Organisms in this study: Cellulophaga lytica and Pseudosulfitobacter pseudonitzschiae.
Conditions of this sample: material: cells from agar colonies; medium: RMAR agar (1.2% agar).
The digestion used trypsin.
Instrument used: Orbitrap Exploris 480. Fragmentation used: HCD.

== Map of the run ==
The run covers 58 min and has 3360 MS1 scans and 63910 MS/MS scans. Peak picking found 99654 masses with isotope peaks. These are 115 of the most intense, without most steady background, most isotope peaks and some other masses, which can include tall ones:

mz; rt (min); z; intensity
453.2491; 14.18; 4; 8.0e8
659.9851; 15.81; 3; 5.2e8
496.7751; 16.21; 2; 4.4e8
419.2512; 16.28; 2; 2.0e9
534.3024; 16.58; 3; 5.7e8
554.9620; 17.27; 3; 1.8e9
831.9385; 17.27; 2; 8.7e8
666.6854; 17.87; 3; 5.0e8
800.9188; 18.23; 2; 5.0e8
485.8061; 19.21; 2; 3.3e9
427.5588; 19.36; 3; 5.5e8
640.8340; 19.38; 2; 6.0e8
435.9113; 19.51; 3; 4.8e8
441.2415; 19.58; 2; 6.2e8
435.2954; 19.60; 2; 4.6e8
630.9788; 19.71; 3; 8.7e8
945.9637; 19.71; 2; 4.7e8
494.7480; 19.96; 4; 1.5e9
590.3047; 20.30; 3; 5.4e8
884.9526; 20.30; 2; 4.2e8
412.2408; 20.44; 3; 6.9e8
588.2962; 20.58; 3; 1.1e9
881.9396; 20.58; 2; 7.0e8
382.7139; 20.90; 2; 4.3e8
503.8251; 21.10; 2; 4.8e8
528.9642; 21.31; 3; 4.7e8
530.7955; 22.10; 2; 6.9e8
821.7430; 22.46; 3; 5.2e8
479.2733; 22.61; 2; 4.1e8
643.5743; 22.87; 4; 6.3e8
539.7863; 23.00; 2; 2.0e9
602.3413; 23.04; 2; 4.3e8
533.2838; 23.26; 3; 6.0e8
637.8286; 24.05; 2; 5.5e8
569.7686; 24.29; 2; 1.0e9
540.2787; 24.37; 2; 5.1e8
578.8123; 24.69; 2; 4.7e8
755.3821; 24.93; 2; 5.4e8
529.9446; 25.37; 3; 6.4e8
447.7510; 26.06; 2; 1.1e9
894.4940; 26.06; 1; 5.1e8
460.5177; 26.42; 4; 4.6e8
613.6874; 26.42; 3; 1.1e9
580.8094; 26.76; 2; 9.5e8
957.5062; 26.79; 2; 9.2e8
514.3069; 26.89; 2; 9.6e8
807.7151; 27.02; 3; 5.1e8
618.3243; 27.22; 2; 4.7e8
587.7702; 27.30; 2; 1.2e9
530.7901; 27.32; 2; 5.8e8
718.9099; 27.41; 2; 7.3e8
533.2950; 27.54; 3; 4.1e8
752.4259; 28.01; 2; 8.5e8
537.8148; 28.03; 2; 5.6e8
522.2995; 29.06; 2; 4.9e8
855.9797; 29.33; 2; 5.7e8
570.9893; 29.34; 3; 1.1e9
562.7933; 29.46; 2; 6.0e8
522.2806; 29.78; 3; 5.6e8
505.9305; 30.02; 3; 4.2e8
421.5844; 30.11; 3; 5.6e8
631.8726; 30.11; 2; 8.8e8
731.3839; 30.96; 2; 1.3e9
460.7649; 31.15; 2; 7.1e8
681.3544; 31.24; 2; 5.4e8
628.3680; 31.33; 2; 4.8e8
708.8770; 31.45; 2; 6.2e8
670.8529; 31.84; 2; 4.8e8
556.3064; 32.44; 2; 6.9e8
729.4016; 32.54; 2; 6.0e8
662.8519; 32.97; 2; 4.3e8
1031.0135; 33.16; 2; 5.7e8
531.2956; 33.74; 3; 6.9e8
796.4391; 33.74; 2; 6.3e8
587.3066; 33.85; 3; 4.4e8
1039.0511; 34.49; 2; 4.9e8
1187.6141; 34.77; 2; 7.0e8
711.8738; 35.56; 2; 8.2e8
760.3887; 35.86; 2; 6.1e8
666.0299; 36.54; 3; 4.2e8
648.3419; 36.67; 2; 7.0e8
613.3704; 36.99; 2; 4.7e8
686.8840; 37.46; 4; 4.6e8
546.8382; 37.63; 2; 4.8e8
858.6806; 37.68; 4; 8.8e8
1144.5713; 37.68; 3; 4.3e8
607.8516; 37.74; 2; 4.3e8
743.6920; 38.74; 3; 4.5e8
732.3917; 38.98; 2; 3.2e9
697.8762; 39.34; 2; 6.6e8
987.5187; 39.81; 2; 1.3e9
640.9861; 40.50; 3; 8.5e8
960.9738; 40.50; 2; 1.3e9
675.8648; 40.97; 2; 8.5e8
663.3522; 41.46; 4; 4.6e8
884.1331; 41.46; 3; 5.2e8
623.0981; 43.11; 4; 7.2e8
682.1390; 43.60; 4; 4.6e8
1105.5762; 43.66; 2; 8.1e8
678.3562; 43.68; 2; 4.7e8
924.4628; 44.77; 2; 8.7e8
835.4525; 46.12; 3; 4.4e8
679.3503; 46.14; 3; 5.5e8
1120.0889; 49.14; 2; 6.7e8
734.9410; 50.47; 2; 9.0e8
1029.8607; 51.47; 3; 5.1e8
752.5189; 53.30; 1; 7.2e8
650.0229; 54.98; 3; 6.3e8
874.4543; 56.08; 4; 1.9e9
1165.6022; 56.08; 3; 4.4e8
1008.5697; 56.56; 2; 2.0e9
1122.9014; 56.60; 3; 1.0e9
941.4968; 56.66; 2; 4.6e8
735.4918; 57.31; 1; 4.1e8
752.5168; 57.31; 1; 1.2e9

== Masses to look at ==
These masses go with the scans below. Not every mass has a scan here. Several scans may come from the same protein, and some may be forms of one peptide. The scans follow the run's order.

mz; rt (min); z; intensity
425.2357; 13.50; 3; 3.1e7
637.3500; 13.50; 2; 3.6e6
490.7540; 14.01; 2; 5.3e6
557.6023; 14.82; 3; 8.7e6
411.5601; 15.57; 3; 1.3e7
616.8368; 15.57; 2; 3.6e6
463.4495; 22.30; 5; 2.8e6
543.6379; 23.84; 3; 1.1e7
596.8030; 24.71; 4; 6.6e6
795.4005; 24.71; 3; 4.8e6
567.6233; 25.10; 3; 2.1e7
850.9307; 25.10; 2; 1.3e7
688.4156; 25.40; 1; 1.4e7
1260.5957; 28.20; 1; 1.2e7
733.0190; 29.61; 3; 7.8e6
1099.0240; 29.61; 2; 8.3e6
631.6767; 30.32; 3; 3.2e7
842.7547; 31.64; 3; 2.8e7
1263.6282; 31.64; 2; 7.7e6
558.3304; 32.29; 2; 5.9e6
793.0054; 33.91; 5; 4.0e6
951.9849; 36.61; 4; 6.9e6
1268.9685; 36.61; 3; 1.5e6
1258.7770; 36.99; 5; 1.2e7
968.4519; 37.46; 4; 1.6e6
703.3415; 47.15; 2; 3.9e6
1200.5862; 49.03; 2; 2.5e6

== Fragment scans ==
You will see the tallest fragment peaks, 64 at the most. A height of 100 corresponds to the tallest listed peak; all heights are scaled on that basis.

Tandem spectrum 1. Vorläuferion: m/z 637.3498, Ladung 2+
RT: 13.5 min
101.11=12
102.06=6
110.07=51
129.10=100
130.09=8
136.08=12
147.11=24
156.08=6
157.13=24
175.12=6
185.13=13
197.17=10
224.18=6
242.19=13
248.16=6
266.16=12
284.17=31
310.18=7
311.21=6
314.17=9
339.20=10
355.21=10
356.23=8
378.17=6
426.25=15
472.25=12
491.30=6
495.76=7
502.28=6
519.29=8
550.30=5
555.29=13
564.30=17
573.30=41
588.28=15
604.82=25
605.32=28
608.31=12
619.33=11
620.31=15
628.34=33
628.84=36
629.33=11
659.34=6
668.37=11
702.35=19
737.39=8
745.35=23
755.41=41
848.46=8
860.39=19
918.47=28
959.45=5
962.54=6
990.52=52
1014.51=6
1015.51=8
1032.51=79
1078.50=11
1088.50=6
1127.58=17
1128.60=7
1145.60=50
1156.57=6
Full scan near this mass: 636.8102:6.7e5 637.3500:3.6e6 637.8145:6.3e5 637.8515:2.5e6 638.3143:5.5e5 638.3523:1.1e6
Peak assignments: 147.11 y1 | 284.17 y2 | 355.21 y3 | 426.25 y4 | 555.29 y5 | 668.37 y6 | 755.41 y7 | 918.47 y8 | 1032.51 y9 | 1145.60 y10 | 573.30 y10^2+ | 242.19 b2 | 356.23 b3 | 519.29 b4 | 848.46 b7 | 990.52 b9 | 495.76 b9^2+ | 1127.58 b10 | 564.30 b10^2+ | 129.10 y1-H2O | 130.09 y1-NH3 | 266.16 y2-H2O | 737.39 y7-H2O | 1014.51 y9-H2O | 224.18 b2-H2O | 339.20 b3-NH3 | 101.11 a1 | 962.54 a9 | 628.34 p-H2O^2+ | 628.84 p-NH3^2+ | 314.17 int. IEA | 102.06 imm E | 110.07 imm H | 136.08 imm Y
Rank 1: KLNYSIEAAHK
Conf.: 99%
Source protein: Phenylalanine 4-monooxygenase (Celly_0690, F0RBQ8)

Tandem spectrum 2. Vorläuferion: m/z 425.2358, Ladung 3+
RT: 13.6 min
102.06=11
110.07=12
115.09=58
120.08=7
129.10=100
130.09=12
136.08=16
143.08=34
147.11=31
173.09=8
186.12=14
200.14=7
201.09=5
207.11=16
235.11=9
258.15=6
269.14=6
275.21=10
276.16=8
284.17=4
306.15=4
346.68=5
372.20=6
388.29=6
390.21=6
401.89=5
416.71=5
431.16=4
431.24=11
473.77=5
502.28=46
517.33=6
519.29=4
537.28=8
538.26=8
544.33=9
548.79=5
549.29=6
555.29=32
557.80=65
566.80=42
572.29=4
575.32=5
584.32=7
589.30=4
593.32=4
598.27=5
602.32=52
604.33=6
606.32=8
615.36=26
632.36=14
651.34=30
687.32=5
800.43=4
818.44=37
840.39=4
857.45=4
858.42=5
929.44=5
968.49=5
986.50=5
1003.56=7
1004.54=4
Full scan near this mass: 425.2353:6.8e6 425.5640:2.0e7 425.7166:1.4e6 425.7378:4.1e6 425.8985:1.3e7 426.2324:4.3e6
Same neutral mass as scan 1, in a different charge state and at about the same time. Shared peaks include scan 1's b4, y1, y2 and y5.
Peak assignments: 147.11 y1 | 284.17 y2 | 555.29 y5 | 519.29 b4 | 606.32 b5 | 129.10 y1-H2O | 130.09 y1-NH3 | 537.28 y5-H2O | 538.26 y5-NH3 | 269.14 y5-H2O^2+ | 589.30 b5-NH3 | 102.06 imm E | 110.07 imm H | 136.08 imm Y
Rank 1: KLNYSIEAAHK
Conf.: 99%
Source protein: Phenylalanine 4-monooxygenase (Celly_0690, F0RBQ8)

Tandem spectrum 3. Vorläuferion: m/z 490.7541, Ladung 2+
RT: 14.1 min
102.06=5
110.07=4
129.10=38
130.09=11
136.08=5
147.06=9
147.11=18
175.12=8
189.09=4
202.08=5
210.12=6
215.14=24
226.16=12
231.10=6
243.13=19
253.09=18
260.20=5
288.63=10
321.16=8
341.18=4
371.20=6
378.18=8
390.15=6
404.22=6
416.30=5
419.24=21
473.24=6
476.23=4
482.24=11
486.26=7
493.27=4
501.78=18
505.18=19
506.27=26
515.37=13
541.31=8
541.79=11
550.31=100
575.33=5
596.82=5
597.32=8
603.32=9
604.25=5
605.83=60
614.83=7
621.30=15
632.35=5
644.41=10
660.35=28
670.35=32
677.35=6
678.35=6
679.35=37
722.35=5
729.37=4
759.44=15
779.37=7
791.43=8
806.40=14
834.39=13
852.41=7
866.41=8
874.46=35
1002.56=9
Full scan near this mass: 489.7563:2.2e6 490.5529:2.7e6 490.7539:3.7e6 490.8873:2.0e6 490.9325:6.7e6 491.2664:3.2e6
Peak assignments: 147.11 y1 | 321.16 y2 | 378.18 y3 | 603.32 b5 | 660.35 b6 | 834.39 b7 | 129.10 y1-H2O | 130.09 y1-NH3 | 575.33 a5 | 632.35 a6 | 806.40 a7 | 482.24 p-NH3^2+ | 102.06 imm E
Rank 1: RFGEIGC[+71.0371]K
Conf.: 45%
Alternative assignments: another sequence or form (55%)
Source protein: Phenylalanine 4-monooxygenase (Celly_0690, F0RBQ8), if the peptide is right
Another precursor seems to contribute: IEEPKDDEVRIK (3+), giving 243.13 b2 | 260.20 y2 | 416.30 y3 | 515.37 y4 | 759.44 y6 | 874.46 y7 | 1002.56 y8

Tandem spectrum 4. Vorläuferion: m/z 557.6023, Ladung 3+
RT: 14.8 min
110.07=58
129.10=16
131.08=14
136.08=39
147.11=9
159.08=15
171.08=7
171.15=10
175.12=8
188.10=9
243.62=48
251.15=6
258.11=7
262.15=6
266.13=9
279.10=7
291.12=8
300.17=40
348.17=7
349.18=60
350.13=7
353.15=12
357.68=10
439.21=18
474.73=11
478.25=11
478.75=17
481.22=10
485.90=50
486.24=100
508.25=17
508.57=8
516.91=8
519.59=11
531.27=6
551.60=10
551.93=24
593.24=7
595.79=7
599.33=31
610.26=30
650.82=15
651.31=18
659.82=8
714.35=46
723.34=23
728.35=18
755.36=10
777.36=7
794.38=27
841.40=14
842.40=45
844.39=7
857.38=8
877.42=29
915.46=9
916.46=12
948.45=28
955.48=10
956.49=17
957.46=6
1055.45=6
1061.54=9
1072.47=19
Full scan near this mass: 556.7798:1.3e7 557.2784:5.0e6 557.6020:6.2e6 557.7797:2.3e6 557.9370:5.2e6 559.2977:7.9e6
Peak assignments: 175.12 y1 | 262.15 y2 | 349.18 y3 | 486.24 y4 | 243.62 y4^2+ | 599.33 y5 | 300.17 y5^2+ | 714.35 y6 | 357.68 y6^2+ | 877.42 y7 | 439.21 y7^2+ | 948.45 y8 | 474.73 y8^2+ | 1061.54 y9 | 531.27 y9^2+ | 595.79 y10^2+ | 659.82 y11^2+ | 728.35 y12^2+ | 485.90 y12^3+ | 519.59 y13^3+ | 353.15 b3 | 481.22 b4 | 610.26 b5 | 723.34 b6 | 794.38 b7 | 1072.47 b9 | 650.82 y11-H2O^2+ | 651.31 y11-NH3^2+ | 593.24 b5-NH3 | 777.36 b7-NH3 | 1055.45 b9-NH3 | 188.10 a2 | 551.60 p-H2O^3+ | 551.93 p-NH3^3+ | 251.15 int. LH | 258.11 int. QE | 266.13 int. HQ | 279.10 int. YD | 110.07 imm H | 136.08 imm Y
Rank 1: NTHQEIAYDLHSSR
Conf.: 99%
Source protein: Putative transcriptional regulator, Crp/Fnr family (Celly_3270, F0RF70)

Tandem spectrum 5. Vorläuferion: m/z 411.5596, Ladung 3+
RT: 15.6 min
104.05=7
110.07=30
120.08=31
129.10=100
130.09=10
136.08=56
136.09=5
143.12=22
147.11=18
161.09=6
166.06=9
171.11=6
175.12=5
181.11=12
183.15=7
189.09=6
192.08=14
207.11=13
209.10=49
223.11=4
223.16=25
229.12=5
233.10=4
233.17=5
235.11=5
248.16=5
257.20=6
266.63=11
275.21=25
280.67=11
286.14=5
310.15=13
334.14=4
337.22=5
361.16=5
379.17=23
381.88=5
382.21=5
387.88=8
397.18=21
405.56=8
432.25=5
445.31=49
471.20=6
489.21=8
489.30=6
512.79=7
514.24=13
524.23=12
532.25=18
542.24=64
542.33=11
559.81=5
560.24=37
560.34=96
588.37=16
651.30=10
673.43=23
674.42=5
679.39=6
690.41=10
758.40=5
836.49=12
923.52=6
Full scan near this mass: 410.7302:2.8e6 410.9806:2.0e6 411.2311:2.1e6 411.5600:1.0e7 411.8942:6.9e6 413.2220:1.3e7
Peak assignments: 147.11 y1 | 275.21 y2 | 445.31 y4 | 223.16 y4^2+ | 560.34 y5 | 280.67 y5^2+ | 337.22 y6^2+ | 836.49 y7 | 923.52 y8 | 512.79 y9^2+ | 387.88 y10^3+ | 209.10 b2 | 310.15 b3 | 397.18 b4 | 560.24 b5 | 129.10 y1-H2O | 130.09 y1-NH3 | 257.20 y2-H2O | 542.33 y5-H2O | 379.17 b4-H2O | 542.24 b5-H2O | 181.11 a2 | 532.25 a5 | 405.56 p-H2O^3+ | 143.12 int. GL-CO | 161.09 int. TS-CO | 171.11 int. GL | 189.09 int. TS | 229.12 int. LD | 286.14 int. LDG | 489.21 int. HTSY | 110.07 imm H | 136.08 imm Y
Rank 1: AHTSYLDGLKK
Conf.: 99%
Source protein: Phenylalanine 4-monooxygenase (Celly_0690, F0RBQ8)

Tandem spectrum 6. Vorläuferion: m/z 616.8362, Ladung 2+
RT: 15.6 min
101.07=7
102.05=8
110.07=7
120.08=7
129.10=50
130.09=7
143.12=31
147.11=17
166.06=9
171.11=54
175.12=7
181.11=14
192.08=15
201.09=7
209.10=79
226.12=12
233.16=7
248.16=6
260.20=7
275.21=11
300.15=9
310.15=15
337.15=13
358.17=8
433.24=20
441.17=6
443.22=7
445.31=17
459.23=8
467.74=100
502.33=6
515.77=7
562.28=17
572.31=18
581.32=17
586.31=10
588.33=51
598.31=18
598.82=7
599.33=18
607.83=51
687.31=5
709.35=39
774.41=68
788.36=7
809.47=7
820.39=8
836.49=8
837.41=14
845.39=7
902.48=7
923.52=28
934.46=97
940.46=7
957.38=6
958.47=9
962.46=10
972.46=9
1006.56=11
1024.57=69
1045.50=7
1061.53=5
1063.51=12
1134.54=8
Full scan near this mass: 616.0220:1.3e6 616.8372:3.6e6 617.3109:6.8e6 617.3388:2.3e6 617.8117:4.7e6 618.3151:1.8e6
The same neutral mass as scan 5, in a different charge state and at about the same time. The peaks in common include scan 5's b2, b3, y1, y2, y4, y7 and y8.
Peak assignments: 147.11 y1 | 275.21 y2 | 445.31 y4 | 836.49 y7 | 923.52 y8 | 1024.57 y9 | 581.32 y10^2+ | 209.10 b2 | 310.15 b3 | 788.36 b7 | 845.39 b8 | 958.47 b9 | 129.10 y1-H2O | 130.09 y1-NH3 | 1006.56 y9-H2O | 572.31 y10-H2O^2+ | 940.46 b9-H2O | 181.11 a2 | 607.83 p-H2O^2+ | 110.07 imm H
Rank 1: AHTSYLDGLKK
Conf.: 99%
Source protein: Phenylalanine 4-monooxygenase (Celly_0690, F0RBQ8)

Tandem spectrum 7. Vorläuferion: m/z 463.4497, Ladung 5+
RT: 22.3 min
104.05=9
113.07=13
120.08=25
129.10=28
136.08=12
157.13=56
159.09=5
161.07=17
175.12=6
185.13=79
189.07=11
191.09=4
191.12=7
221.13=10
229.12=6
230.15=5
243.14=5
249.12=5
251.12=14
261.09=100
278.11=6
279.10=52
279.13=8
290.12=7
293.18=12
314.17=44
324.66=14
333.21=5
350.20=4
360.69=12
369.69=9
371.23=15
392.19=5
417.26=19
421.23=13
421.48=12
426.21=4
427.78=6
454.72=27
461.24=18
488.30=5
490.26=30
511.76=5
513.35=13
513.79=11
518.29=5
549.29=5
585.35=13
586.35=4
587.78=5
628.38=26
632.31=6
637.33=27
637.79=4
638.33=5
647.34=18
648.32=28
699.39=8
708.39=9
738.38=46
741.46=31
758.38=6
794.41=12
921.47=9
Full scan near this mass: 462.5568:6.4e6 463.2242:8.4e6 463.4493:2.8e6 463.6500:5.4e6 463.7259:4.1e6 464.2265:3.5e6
Peak assignments: -
Rank 1: unknown

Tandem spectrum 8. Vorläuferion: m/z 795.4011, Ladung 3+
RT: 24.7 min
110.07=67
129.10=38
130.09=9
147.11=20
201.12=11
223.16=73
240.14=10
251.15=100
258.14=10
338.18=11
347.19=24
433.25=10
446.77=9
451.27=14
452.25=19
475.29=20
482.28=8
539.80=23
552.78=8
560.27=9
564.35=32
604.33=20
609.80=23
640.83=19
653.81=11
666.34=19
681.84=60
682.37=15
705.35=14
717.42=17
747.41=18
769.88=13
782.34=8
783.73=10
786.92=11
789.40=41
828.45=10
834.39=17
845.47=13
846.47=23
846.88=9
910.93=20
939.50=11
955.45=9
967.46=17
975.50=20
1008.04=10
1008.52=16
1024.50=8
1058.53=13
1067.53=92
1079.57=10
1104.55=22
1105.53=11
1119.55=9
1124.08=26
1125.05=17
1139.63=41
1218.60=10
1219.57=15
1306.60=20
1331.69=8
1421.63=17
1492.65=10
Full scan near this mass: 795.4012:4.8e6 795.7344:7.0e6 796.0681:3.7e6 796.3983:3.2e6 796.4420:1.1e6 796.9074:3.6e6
Peak assignments: 147.11 y1 | 347.19 y3 | 475.29 y4 | 604.33 y5 | 717.42 y6 | 846.47 y7 | 975.50 y8 | 1104.55 y9 | 552.78 y9^2+ | 1219.57 y10 | 1306.60 y11 | 653.81 y11^2+ | 1421.63 y12 | 1492.65 y13 | 782.34 y14^2+ | 846.88 y15^2+ | 910.93 y16^2+ | 967.46 y17^2+ | 1067.53 y19^2+ | 1124.08 y20^2+ | 251.15 b2 | 338.18 b3 | 451.27 b4 | 564.35 b5 | 446.77 b8^2+ | 482.28 b9^2+ | 539.80 b10^2+ | 640.83 b12^2+ | 705.35 b13^2+ | 769.88 b14^2+ | 834.39 b15^2+ | 955.45 b17^2+ | 1119.55 b20^2+ | 129.10 y1-H2O | 130.09 y1-NH3 | 258.14 y2-H2O | 828.45 y7-H2O | 1058.53 y19-H2O^2+ | 433.25 b4-H2O | 223.16 a2 | 789.40 p-H2O^3+ | 201.12 int. LS | 110.07 imm H
Rank 1: HLSIIKEAADSDEEEIEKAEK
Conf.: 99%
Source protein: Phenylalanine 4-monooxygenase (Celly_0690, F0RBQ8)

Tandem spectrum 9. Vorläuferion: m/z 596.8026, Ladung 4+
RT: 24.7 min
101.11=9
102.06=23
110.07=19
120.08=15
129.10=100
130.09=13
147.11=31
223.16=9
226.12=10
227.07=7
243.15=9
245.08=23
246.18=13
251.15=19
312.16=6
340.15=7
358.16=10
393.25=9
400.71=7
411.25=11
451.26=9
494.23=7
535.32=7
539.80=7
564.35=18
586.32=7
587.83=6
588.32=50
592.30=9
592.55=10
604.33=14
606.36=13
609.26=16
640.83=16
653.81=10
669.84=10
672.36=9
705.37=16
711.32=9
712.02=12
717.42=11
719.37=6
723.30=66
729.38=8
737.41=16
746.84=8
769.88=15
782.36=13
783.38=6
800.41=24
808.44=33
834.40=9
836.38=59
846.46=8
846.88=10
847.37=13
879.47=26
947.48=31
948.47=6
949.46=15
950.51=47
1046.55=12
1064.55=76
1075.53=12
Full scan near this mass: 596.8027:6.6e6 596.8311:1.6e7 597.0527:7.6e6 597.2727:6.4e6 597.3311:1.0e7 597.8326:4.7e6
Same neutral mass as scan 8, in a different charge state and at about the same time. Recurring here: scan 8's b15^2+, y1, y5, y6, y7, y11^2+, y14^2+ and y15^2+.
Peak assignments: 147.11 y1 | 604.33 y5 | 717.42 y6 | 846.46 y7 | 653.81 y11^2+ | 711.32 y12^2+ | 746.84 y13^2+ | 782.36 y14^2+ | 846.88 y15^2+ | 712.02 y19^3+ | 251.15 b2 | 451.26 b4 | 564.35 b5 | 411.25 b7^2+ | 539.80 b10^2+ | 640.83 b12^2+ | 769.88 b14^2+ | 834.40 b15^2+ | 129.10 y1-H2O | 130.09 y1-NH3 | 586.32 y5-H2O | 223.16 a2 | 592.30 p-H2O^4+ | 592.55 p-NH3^4+ | 101.11 imm K | 102.06 imm E | 110.07 imm H
Rank 1: HLSIIKEAADSDEEEIEKAEK
Conf.: 99%
Source protein: Phenylalanine 4-monooxygenase (Celly_0690, F0RBQ8)
Another precursor seems to contribute: KNAAAMAAAFVK (2+), giving 243.15 b2 | 246.18 y2 | 393.25 y3 | 535.32 y5 | 606.36 y6 | 729.38 b8 | 800.41 b9 | 808.44 y8 | 947.48 b10 | 950.51 y10 | 1046.55 b11 | 1064.55 y11

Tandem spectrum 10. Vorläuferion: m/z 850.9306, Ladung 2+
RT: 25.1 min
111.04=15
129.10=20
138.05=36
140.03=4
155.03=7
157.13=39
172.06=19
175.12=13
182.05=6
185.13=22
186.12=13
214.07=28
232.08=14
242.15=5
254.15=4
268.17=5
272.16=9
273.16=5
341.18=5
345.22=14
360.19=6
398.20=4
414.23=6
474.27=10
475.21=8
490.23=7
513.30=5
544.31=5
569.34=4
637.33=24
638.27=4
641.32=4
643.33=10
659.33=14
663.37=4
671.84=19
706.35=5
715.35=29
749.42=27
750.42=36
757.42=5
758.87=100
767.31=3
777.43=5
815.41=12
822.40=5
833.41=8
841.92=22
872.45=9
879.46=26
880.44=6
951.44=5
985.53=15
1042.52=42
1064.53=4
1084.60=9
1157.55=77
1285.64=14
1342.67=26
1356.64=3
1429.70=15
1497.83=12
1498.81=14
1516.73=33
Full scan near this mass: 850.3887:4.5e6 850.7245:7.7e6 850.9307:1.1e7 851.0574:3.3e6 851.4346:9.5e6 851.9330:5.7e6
Peak assignments: 175.12 y1 | 345.22 y3 | 474.27 y4 | 637.33 y5 | 750.42 y6 | 879.46 y7 | 1042.52 y8 | 1157.55 y9 | 1285.64 y10 | 643.33 y10^2+ | 1342.67 y11 | 671.84 y11^2+ | 1429.70 y12 | 715.35 y12^2+ | 1516.73 y13 | 758.87 y13^2+ | 815.41 y14^2+ | 185.13 b2 | 272.16 b3 | 544.31 b6 | 659.33 b7 | 822.40 b8 | 951.44 b9 | 1064.53 b10 | 1356.64 b12 | 706.35 y12-H2O^2+ | 254.15 b3-H2O | 341.18 b4-H2O | 398.20 b5-H2O | 641.32 b7-H2O | 157.13 a2 | 841.92 p-H2O^2+ | 186.12 int. GK | 273.16 int. SGK | 360.19 int. SSGK
Rank 1: AISSGKDYELYEAVR
Conf.: 99%
Source protein: Phenylalanine 4-monooxygenase (Celly_0690, F0RBQ8)

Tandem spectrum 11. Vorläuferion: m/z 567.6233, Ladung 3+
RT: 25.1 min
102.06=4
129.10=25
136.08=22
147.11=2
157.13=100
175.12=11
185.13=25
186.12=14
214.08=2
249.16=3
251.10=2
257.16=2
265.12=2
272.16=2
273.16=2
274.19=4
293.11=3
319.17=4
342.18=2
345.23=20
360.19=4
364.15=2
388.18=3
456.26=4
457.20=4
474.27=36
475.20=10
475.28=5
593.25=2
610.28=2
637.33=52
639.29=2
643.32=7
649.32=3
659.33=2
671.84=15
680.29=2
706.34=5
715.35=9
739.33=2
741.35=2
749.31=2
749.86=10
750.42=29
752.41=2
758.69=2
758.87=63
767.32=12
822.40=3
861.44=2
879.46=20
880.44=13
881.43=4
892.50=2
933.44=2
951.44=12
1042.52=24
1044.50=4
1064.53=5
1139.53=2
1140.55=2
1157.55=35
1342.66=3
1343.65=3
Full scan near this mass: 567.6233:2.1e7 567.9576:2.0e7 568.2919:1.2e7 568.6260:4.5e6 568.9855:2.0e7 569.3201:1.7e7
Same neutral mass as scan 10, at another charge and at about the same time. Shared peaks include scan 10's y7, y8, y9, y10^2+, y11, y11^2+, y12^2+ and y13^2+.
Peak assignments: 175.12 y1 | 274.19 y2 | 345.23 y3 | 474.27 y4 | 637.33 y5 | 319.17 y5^2+ | 750.42 y6 | 879.46 y7 | 1042.52 y8 | 1157.55 y9 | 643.32 y10^2+ | 1342.66 y11 | 671.84 y11^2+ | 715.35 y12^2+ | 758.87 y13^2+ | 185.13 b2 | 272.16 b3 | 659.33 b7 | 822.40 b8 | 951.44 b9 | 1064.53 b10 | 257.16 y2-NH3 | 456.26 y4-H2O | 861.44 y7-H2O | 1139.53 y9-H2O | 749.86 y13-H2O^2+ | 157.13 a2 | 186.12 int. GK | 265.12 int. YE-CO | 273.16 int. SGK | 293.11 int. YE | 360.19 int. SSGK | 364.15 int. YEA | 388.18 int. SGKD | 102.06 imm E | 136.08 imm Y | 1343.65 y11 isotope
Rank 1: AISSGKDYELYEAVR
Conf.: 99%
Source protein: Phenylalanine 4-monooxygenase (Celly_0690, F0RBQ8)

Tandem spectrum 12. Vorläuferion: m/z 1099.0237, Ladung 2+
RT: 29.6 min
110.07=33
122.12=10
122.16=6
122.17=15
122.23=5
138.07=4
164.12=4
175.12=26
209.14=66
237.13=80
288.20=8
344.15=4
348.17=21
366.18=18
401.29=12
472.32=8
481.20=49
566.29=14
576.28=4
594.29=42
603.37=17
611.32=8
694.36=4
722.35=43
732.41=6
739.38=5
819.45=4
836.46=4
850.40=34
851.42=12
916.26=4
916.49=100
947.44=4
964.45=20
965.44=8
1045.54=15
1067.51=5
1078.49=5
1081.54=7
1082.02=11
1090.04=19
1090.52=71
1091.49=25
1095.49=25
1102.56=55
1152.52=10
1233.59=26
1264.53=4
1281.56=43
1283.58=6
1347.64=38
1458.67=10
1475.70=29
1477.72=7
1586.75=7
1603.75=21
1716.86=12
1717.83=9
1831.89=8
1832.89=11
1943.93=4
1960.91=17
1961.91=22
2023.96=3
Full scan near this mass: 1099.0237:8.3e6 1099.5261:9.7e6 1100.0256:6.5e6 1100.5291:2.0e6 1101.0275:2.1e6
Peak assignments: 175.12 y1 | 288.20 y2 | 401.29 y3 | 472.32 y4 | 603.37 y5 | 732.41 y6 | 916.49 y8 | 1045.54 y9 | 1102.56 y10 | 1233.59 y11 | 1347.64 y12 | 1475.70 y13 | 1603.75 y14 | 1716.86 y15 | 1831.89 y16 | 1960.91 y17 | 237.13 b2 | 366.18 b3 | 481.20 b4 | 594.29 b5 | 722.35 b6 | 850.40 b7 | 964.45 b8 | 1095.49 b9 | 1152.52 b10 | 1281.56 b11 | 1458.67 y13-NH3 | 1586.75 y14-NH3 | 348.17 b3-H2O | 576.28 b5-H2O | 1264.53 b11-NH3 | 209.14 a2 | 566.29 a5 | 694.36 a6 | 1090.52 p-NH3^2+ | 344.15 int. VED | 110.07 imm H | 1832.89 y16 isotope | 1961.91 y17 isotope
Rank 1: HVEDLQQNMGEPSEMALIR
Conf.: 99%
Source protein: Phenylalanine 4-monooxygenase (Celly_0690, F0RBQ8)

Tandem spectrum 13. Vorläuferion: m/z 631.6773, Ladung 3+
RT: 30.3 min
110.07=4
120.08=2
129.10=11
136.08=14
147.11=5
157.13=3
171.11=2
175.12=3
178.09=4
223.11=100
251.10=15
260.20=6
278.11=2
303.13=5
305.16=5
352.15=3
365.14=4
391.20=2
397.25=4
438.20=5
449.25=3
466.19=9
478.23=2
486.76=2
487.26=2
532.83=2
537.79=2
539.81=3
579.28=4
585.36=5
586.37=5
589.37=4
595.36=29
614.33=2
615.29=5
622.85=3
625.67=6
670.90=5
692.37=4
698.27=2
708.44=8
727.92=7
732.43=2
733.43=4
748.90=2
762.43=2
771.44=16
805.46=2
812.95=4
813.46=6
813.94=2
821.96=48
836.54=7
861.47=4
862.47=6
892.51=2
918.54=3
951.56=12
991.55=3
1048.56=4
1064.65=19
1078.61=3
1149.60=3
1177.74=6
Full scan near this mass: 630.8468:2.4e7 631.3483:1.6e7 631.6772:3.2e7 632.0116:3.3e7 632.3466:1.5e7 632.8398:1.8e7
Peak assignments: 147.11 y1 | 260.20 y2 | 397.25 y3 | 595.36 y5 | 708.44 y6 | 836.54 y7 | 951.56 y8 | 1064.65 y9 | 532.83 y9^2+ | 1177.74 y10 | 589.37 y10^2+ | 670.90 y11^2+ | 727.92 y12^2+ | 771.44 y13^2+ | 821.96 y14^2+ | 251.10 b2 | 352.15 b3 | 129.10 y1-H2O | 762.43 y13-H2O^2+ | 812.95 y14-H2O^2+ | 813.46 y14-NH3^2+ | 698.27 b6-H2O | 223.11 a2 | 625.67 p-H2O^3+ | 278.11 int. NY | 303.13 int. TSN | 365.14 int. SNY | 391.20 int. NYI | 449.25 int. LPTH | 466.19 int. YTSN | 478.23 int. SNYI | 110.07 imm H | 136.08 imm Y
Rank 1: SYTSNYILDKLPTHLK
Conf.: 99%
Source protein: Phenylalanine 4-monooxygenase (Celly_0690, F0RBQ8)

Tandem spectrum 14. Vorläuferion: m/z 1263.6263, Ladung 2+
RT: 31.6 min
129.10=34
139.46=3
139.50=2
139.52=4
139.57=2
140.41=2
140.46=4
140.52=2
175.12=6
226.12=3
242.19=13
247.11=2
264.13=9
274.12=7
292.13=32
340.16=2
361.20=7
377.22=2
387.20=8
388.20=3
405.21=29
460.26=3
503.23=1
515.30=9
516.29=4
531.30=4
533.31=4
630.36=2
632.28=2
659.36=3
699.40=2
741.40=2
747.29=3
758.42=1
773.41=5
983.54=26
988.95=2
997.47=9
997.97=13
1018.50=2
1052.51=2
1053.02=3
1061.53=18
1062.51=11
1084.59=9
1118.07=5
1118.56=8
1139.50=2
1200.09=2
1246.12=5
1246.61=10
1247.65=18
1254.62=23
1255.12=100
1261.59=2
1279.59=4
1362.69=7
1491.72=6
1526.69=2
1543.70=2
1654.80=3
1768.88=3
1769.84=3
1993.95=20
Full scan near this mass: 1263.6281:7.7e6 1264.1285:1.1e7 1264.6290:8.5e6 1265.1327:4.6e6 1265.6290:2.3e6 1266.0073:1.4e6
Peak assignments: 175.12 y1 | 361.20 y2 | 460.26 y3 | 531.30 y4 | 659.36 y5 | 773.41 y6 | 983.54 y8 | 1084.59 y9 | 1247.65 y10 | 1362.69 y11 | 1491.72 y12 | 1654.80 y13 | 1993.95 y16 | 997.47 y16^2+ | 1061.53 y17^2+ | 1118.07 y18^2+ | 292.13 b2 | 405.21 b3 | 533.31 b4 | 630.36 b5 | 758.42 b6 | 1279.59 b10 | 1543.70 b12 | 988.95 y16-NH3^2+ | 1052.51 y17-H2O^2+ | 1053.02 y17-NH3^2+ | 274.12 b2-H2O | 387.20 b3-H2O | 515.30 b4-H2O | 741.40 b6-NH3 | 1018.50 b8-NH3 | 1261.59 b10-H2O | 1526.69 b12-NH3 | 264.13 a2 | 377.22 a3 | 1254.62 p-H2O^2+ | 1255.12 p-NH3^2+ | 226.12 int. PQ | 242.19 int. IK | 340.16 int. PQN | 503.23 int. PQNY | 747.29 int. PQNYED | 997.97 y16^2+ isotope
Rank 1: QYIKPQNYEDYTPINQAVWR
Conf.: 99%
Source protein: Phenylalanine 4-monooxygenase (Celly_0690, F0RBQ8)

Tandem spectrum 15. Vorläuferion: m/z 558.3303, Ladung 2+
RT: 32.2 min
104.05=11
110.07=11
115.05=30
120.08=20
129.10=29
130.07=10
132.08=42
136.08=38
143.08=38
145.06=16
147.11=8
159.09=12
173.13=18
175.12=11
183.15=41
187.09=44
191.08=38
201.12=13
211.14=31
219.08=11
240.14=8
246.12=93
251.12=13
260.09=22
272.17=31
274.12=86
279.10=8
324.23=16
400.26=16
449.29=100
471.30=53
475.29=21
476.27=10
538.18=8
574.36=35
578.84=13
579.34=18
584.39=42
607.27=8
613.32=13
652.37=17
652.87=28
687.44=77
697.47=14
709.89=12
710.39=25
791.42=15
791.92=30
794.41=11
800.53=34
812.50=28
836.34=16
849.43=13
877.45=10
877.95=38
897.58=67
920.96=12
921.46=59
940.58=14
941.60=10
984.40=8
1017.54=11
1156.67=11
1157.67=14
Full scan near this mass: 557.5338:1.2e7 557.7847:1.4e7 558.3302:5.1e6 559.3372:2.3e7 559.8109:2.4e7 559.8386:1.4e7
Peak assignments: 147.11 y1 | 475.29 y5 | 574.36 y6 | 687.44 y7 | 800.53 y8 | 897.58 y9 | 449.29 y9^2+ | 219.08 b2 | 129.10 y1-H2O | 710.39 b7-H2O | 191.08 a2 | 324.23 int. PLL | 104.05 imm M
Rank 1: SMPLLVSGAIK
Conf.: 99%
Source protein: Putative transcriptional regulator, Crp/Fnr family (Celly_3270, F0RF70)

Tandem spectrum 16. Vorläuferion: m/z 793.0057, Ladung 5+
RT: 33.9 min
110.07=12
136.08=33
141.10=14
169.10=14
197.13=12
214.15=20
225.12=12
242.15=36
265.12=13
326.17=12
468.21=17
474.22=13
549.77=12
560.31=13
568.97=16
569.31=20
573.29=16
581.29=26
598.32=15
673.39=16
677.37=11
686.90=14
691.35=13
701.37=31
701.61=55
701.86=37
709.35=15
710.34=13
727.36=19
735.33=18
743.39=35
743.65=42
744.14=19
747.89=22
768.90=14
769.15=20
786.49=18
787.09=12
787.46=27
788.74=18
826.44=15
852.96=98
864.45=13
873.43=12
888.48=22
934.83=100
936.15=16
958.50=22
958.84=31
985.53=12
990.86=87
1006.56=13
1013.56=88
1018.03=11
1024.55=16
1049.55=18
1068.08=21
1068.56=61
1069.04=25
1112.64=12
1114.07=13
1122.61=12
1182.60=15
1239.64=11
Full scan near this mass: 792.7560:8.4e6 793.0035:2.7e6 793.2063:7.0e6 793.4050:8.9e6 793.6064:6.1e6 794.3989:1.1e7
Peak assignments: 691.35 y11^2+ | 747.89 y12^2+ | 852.96 y14^2+ | 568.97 y14^3+ | 888.48 y15^2+ | 985.53 y17^2+ | 1049.55 y19^2+ | 1114.07 y20^2+ | 1182.60 y21^2+ | 788.74 y21^3+ | 826.44 y22^3+ | 934.83 y25^3+ | 958.50 y26^3+ | 990.86 y27^3+ | 1024.55 y28^3+ | 242.15 b2 | 598.32 b5 | 727.36 b6 | 225.12 b2-NH3 | 468.21 b4-NH3 | 581.29 b5-NH3 | 709.35 b6-H2O | 710.34 b6-NH3 | 214.15 a2 | 141.10 int. PA-CO | 169.10 int. PA | 265.12 int. YT | 326.17 int. PDI | 110.07 imm H | 136.08 imm Y | 569.31 y14^3+ isotope
Rank 1: QLENIEYTPAPDIIHEGAGHAPIIANPEYAEYLRR
Conf.: 90%
Source protein: Phenylalanine 4-monooxygenase (Celly_0690, F0RBQ8)
Another precursor seems to contribute: STDGLVPAIVQDAATK (2+), giving 474.22 b5 | 573.29 b6 | 1013.56 y10 | 1112.64 y11

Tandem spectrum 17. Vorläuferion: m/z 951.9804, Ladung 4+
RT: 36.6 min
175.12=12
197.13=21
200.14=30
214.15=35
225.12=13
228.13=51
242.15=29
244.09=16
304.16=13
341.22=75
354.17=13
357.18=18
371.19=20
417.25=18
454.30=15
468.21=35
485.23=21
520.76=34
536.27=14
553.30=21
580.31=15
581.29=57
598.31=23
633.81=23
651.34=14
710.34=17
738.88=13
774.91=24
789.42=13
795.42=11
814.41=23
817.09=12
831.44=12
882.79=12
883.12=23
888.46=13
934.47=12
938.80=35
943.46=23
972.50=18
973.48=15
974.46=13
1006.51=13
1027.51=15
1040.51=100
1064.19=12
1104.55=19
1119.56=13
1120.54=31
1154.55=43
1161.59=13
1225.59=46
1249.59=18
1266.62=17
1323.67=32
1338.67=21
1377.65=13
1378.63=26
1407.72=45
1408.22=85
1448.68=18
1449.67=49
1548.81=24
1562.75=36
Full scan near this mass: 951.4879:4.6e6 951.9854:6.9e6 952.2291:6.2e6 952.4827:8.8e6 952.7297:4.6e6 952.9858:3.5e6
Against scan 16, the neutral mass is about 156.10 Da lighter. Recurring here: that scan's b2. Moved by the same mass, divided by the ion's charge: that scan's y14^2+ to 774.91 (y13^2+ here), y21^2+ to 1104.55 (y20^2+ here), y25^3+ to 882.79 (y24^3+ here), y28^3+ to 972.50 (y27^3+ here).
Peak assignments: 175.12 y1 | 580.31 y4 | 651.34 y5 | 814.41 y6 | 943.46 y7 | 1040.51 y8 | 520.76 y8^2+ | 1154.55 y9 | 1225.59 y10 | 1338.67 y11 | 1548.81 y13 | 774.91 y13^2+ | 1104.55 y20^2+ | 1323.67 y24^2+ | 882.79 y24^3+ | 1407.72 y26^2+ | 938.80 y26^3+ | 972.50 y27^3+ | 242.15 b2 | 371.19 b3 | 485.23 b4 | 934.47 y17-NH3^2+ | 1027.51 y19-NH3^2+ | 1266.62 y23-NH3^2+ | 225.12 b2-NH3 | 354.17 b3-NH3 | 468.21 b4-NH3 | 581.29 b5-NH3 | 710.34 b6-NH3 | 1120.54 b21-NH3^2+ | 214.15 a2 | 200.14 int. NI-CO | 228.13 int. NI | 244.09 int. EN | 357.18 int. LEN | 883.12 y24^3+ isotope | 1408.22 y26^2+ isotope
Rank 1: QLENIEYTPAPDIIHEGAGHAPIIANPEYAEYLR
Conf.: 99%
Source protein: Phenylalanine 4-monooxygenase (Celly_0690, F0RBQ8)

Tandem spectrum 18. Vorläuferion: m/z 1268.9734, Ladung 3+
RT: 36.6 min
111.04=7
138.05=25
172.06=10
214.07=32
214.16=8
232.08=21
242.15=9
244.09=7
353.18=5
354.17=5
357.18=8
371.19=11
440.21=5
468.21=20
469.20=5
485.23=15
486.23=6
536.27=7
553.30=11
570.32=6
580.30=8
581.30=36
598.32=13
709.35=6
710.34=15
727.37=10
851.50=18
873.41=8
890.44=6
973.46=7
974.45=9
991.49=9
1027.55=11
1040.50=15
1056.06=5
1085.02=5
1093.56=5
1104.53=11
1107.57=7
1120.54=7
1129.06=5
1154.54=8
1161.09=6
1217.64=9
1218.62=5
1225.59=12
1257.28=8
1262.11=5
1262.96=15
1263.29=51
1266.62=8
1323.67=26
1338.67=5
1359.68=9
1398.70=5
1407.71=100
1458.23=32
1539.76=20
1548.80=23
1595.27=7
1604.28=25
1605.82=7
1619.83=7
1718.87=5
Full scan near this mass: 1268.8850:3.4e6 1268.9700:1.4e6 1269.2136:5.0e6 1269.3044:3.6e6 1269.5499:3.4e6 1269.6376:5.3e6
Same neutral mass as scan 17, at another charge and at about the same time. Shared peaks include that scan's y8, y9, y10, y11, y13, y20^2+, y24^2+ and y26^2+.
Peak assignments: 580.30 y4 | 1040.50 y8 | 1154.54 y9 | 1225.59 y10 | 1338.67 y11 | 1548.80 y13 | 1619.83 y14 | 1104.53 y20^2+ | 1161.09 y21^2+ | 1217.64 y22^2+ | 1323.67 y24^2+ | 1407.71 y26^2+ | 1458.23 y27^2+ | 1539.76 y28^2+ | 1604.28 y29^2+ | 242.15 b2 | 371.19 b3 | 485.23 b4 | 598.32 b5 | 727.37 b6 | 890.44 b7 | 991.49 b8 | 1129.06 b21^2+ | 1266.62 y23-NH3^2+ | 1398.70 y26-H2O^2+ | 1595.27 y29-H2O^2+ | 353.18 b3-H2O | 354.17 b3-NH3 | 468.21 b4-NH3 | 581.30 b5-NH3 | 709.35 b6-H2O | 710.34 b6-NH3 | 873.41 b7-NH3 | 973.46 b8-H2O | 974.45 b8-NH3 | 1085.02 b20-NH3^2+ | 1120.54 b21-NH3^2+ | 214.16 a2 | 570.32 a5 | 1262.96 p-H2O^3+ | 1263.29 p-NH3^3+ | 244.09 int. EN | 357.18 int. LEN
Rank 1: QLENIEYTPAPDIIHEGAGHAPIIANPEYAEYLR
Conf.: 99%
Source protein: Phenylalanine 4-monooxygenase (Celly_0690, F0RBQ8)

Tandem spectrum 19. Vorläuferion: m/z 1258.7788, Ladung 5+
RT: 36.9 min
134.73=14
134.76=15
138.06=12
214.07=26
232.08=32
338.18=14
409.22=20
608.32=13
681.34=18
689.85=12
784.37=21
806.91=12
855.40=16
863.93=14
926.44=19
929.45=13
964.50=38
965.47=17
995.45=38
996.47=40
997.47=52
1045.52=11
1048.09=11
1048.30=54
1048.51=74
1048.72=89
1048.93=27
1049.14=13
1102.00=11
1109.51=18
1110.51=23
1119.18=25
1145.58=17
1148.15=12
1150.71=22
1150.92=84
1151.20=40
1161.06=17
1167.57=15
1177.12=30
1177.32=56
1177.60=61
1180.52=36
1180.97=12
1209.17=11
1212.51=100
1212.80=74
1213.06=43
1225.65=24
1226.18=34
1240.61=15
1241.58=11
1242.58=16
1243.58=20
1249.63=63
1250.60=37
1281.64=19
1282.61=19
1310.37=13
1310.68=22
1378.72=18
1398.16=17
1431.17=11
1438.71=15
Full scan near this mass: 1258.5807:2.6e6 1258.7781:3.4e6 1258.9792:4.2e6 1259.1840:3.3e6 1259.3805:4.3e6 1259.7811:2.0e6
Peak assignments: -
Rank 1: not identified

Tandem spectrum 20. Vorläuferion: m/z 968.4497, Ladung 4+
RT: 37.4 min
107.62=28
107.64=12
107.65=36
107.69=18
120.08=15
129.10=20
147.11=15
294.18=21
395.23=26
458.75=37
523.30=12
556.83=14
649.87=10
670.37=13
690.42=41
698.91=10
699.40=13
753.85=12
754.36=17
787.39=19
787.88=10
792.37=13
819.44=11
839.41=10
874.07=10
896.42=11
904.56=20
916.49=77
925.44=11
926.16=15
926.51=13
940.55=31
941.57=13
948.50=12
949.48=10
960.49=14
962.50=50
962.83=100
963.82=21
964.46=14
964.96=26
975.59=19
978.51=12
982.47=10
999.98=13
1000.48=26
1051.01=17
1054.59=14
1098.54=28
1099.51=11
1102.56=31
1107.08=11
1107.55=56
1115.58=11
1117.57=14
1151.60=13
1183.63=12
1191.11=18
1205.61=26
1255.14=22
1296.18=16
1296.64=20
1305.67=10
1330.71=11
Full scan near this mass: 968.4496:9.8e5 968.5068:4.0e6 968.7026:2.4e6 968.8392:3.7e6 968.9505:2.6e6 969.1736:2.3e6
Peak assignments: 819.44 y7 | 916.49 y8 | 458.75 y8^2+ | 1102.56 y10
Rank 1: EAADSDEEEIEKAEKHVEDLQQNMGEPSEMALIR
Conf.: 60%
Alternative assignments: another sequence or form (40%)
Source protein: Phenylalanine 4-monooxygenase (Celly_0690, F0RBQ8), if the peptide is right
Another precursor seems to contribute: KGLSHFFMGSIGEDVANHATIPVVTFK (3+), giving 147.11 y1 | 294.18 y2 | 395.23 y3 | 523.30 b5 | 670.37 b6 | 690.42 y6 | 975.59 y9 | 1205.61 b11

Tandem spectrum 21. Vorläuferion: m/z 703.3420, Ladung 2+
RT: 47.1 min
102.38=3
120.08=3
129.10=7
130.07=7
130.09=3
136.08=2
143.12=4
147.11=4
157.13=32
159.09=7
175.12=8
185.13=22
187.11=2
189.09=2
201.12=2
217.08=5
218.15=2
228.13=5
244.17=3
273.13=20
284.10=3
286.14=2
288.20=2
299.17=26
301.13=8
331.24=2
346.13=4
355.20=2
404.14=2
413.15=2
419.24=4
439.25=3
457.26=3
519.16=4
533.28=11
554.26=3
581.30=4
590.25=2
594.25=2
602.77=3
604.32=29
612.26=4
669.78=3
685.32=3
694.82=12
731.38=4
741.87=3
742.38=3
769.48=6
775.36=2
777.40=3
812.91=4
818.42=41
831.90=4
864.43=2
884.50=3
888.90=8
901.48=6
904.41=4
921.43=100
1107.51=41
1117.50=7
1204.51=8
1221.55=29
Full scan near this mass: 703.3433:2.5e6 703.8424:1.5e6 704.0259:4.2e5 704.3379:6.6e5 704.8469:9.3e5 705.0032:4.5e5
Peak assignments: -
Rank 1: unknown

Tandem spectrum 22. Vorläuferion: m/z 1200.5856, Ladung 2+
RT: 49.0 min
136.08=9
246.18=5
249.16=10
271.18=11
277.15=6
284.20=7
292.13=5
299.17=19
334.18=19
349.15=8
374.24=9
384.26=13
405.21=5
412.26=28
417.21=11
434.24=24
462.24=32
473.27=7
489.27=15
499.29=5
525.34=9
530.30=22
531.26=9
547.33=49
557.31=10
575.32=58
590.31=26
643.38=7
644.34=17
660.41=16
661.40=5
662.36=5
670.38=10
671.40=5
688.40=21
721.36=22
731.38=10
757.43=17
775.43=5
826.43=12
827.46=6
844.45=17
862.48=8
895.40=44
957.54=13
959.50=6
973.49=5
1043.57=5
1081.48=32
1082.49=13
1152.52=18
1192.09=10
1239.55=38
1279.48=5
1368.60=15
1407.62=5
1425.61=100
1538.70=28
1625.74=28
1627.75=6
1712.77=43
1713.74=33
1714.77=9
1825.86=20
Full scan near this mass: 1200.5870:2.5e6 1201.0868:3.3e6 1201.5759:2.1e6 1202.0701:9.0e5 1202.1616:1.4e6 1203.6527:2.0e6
Peak assignments: 246.18 y2 | 374.24 y3 | 489.27 y4 | 590.31 y5 | 721.36 y6 | 895.40 y7 | 1081.48 y8 | 1152.52 y9 | 1239.55 y10 | 1368.60 y11 | 1425.61 y12 | 1538.70 y13 | 1625.74 y14 | 1712.77 y15 | 1825.86 y16 | 277.15 b2 | 334.18 b3 | 405.21 b4 | 462.24 b5 | 575.32 b6 | 688.40 b7 | 775.43 b8 | 862.48 b9 | 557.31 b6-H2O | 757.43 b8-H2O | 844.45 b9-H2O | 957.54 b10-H2O | 249.16 a2 | 434.24 a5 | 547.33 a6 | 660.41 a7 | 284.20 int. GLL | 292.13 int. YGA | 299.17 int. GAGL | 349.15 int. YGAG | 136.08 imm Y
Rank 1: IYGAGLLSSIGESAWC[+71.0371]MTDQVK
Conf.: 90%
Source protein: Phenylalanine 4-monooxygenase (Celly_0690, F0RBQ8)

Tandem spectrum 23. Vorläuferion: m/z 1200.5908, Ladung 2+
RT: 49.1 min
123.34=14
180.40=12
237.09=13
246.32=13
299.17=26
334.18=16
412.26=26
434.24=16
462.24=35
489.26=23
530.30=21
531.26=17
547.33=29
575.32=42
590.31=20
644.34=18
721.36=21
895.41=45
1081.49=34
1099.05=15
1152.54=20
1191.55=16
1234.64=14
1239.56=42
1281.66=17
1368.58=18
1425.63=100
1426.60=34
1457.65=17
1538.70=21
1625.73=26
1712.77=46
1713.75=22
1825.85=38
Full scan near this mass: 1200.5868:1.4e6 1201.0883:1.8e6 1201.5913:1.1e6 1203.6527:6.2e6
Same precursor as scan 22 and at about the same time. Recurring here: scan 22's y8, y10, y11, y12, y13, y14, y15 and y16.
Peak assignments: 489.26 y4 | 590.31 y5 | 721.36 y6 | 895.41 y7 | 1081.49 y8 | 1239.56 y10 | 1368.58 y11 | 1425.63 y12 | 1538.70 y13 | 1625.73 y14 | 1712.77 y15 | 1825.85 y16 | 334.18 b3 | 462.24 b5 | 575.32 b6 | 434.24 a5 | 547.33 a6
Rank 1: IYGAGLLSSIGESAWC[+71.0371]MTDQVK
Conf.: 90%
Source protein: Phenylalanine 4-monooxygenase (Celly_0690, F0RBQ8)

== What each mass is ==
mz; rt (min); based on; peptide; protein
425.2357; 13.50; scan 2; KLNYSIEAAHK; Phenylalanine 4-monooxygenase (F0RBQ8)
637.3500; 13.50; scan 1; KLNYSIEAAHK; Phenylalanine 4-monooxygenase (F0RBQ8)
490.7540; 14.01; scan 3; RFGEIGC[+71.0371]K (only a guess); Phenylalanine 4-monooxygenase (F0RBQ8), if the peptide is right
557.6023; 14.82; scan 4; NTHQEIAYDLHSSR; Putative transcriptional regulator, Crp/Fnr family (F0RF70)
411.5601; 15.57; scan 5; AHTSYLDGLKK; Phenylalanine 4-monooxygenase (F0RBQ8)
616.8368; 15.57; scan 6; AHTSYLDGLKK; Phenylalanine 4-monooxygenase (F0RBQ8)
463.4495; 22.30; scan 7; not assigned; -
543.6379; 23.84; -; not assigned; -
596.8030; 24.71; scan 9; HLSIIKEAADSDEEEIEKAEK; Phenylalanine 4-monooxygenase (F0RBQ8)
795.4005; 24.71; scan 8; HLSIIKEAADSDEEEIEKAEK; Phenylalanine 4-monooxygenase (F0RBQ8)
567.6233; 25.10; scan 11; AISSGKDYELYEAVR; Phenylalanine 4-monooxygenase (F0RBQ8)
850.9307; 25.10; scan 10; AISSGKDYELYEAVR; Phenylalanine 4-monooxygenase (F0RBQ8)
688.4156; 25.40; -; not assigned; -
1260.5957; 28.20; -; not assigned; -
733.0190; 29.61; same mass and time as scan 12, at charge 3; HVEDLQQNMGEPSEMALIR; Phenylalanine 4-monooxygenase (F0RBQ8)
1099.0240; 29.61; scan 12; HVEDLQQNMGEPSEMALIR; Phenylalanine 4-monooxygenase (F0RBQ8)
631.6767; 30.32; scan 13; SYTSNYILDKLPTHLK; Phenylalanine 4-monooxygenase (F0RBQ8)
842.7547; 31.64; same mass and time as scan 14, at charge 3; QYIKPQNYEDYTPINQAVWR; Phenylalanine 4-monooxygenase (F0RBQ8)
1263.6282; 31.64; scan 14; QYIKPQNYEDYTPINQAVWR; Phenylalanine 4-monooxygenase (F0RBQ8)
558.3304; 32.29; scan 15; SMPLLVSGAIK; Putative transcriptional regulator, Crp/Fnr family (F0RF70)
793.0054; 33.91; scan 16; QLENIEYTPAPDIIHEGAGHAPIIANPEYAEYLRR; Phenylalanine 4-monooxygenase (F0RBQ8)
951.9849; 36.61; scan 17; QLENIEYTPAPDIIHEGAGHAPIIANPEYAEYLR; Phenylalanine 4-monooxygenase (F0RBQ8)
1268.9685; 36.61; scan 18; QLENIEYTPAPDIIHEGAGHAPIIANPEYAEYLR; Phenylalanine 4-monooxygenase (F0RBQ8)
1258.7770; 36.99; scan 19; not assigned; -
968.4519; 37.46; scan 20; EAADSDEEEIEKAEKHVEDLQQNMGEPSEMALIR (uncertain); Phenylalanine 4-monooxygenase (F0RBQ8), if the peptide is right
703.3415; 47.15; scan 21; not assigned; -
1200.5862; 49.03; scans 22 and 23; IYGAGLLSSIGESAWC[+71.0371]MTDQVK; Phenylalanine 4-monooxygenase (F0RBQ8)

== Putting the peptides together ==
- Scans 1, 2, 5, 6, 8, 9, 10, 11, 12, 13, 14, 16, 17, 18, 22 and 23: 10 peptides of Phenylalanine 4-monooxygenase (Celly_0690, F0RBQ8). These scans cover residues 2-37, 51-61, 115-149, 157-211 and 231-263 of its 583 residues. Scans 3 and 20 may belong here too.
- Scans 4 and 15: 2 peptides of Putative transcriptional regulator, Crp/Fnr family (Celly_3270, F0RF70). These scans cover residues 45-55 and 169-182 of its 211 residues.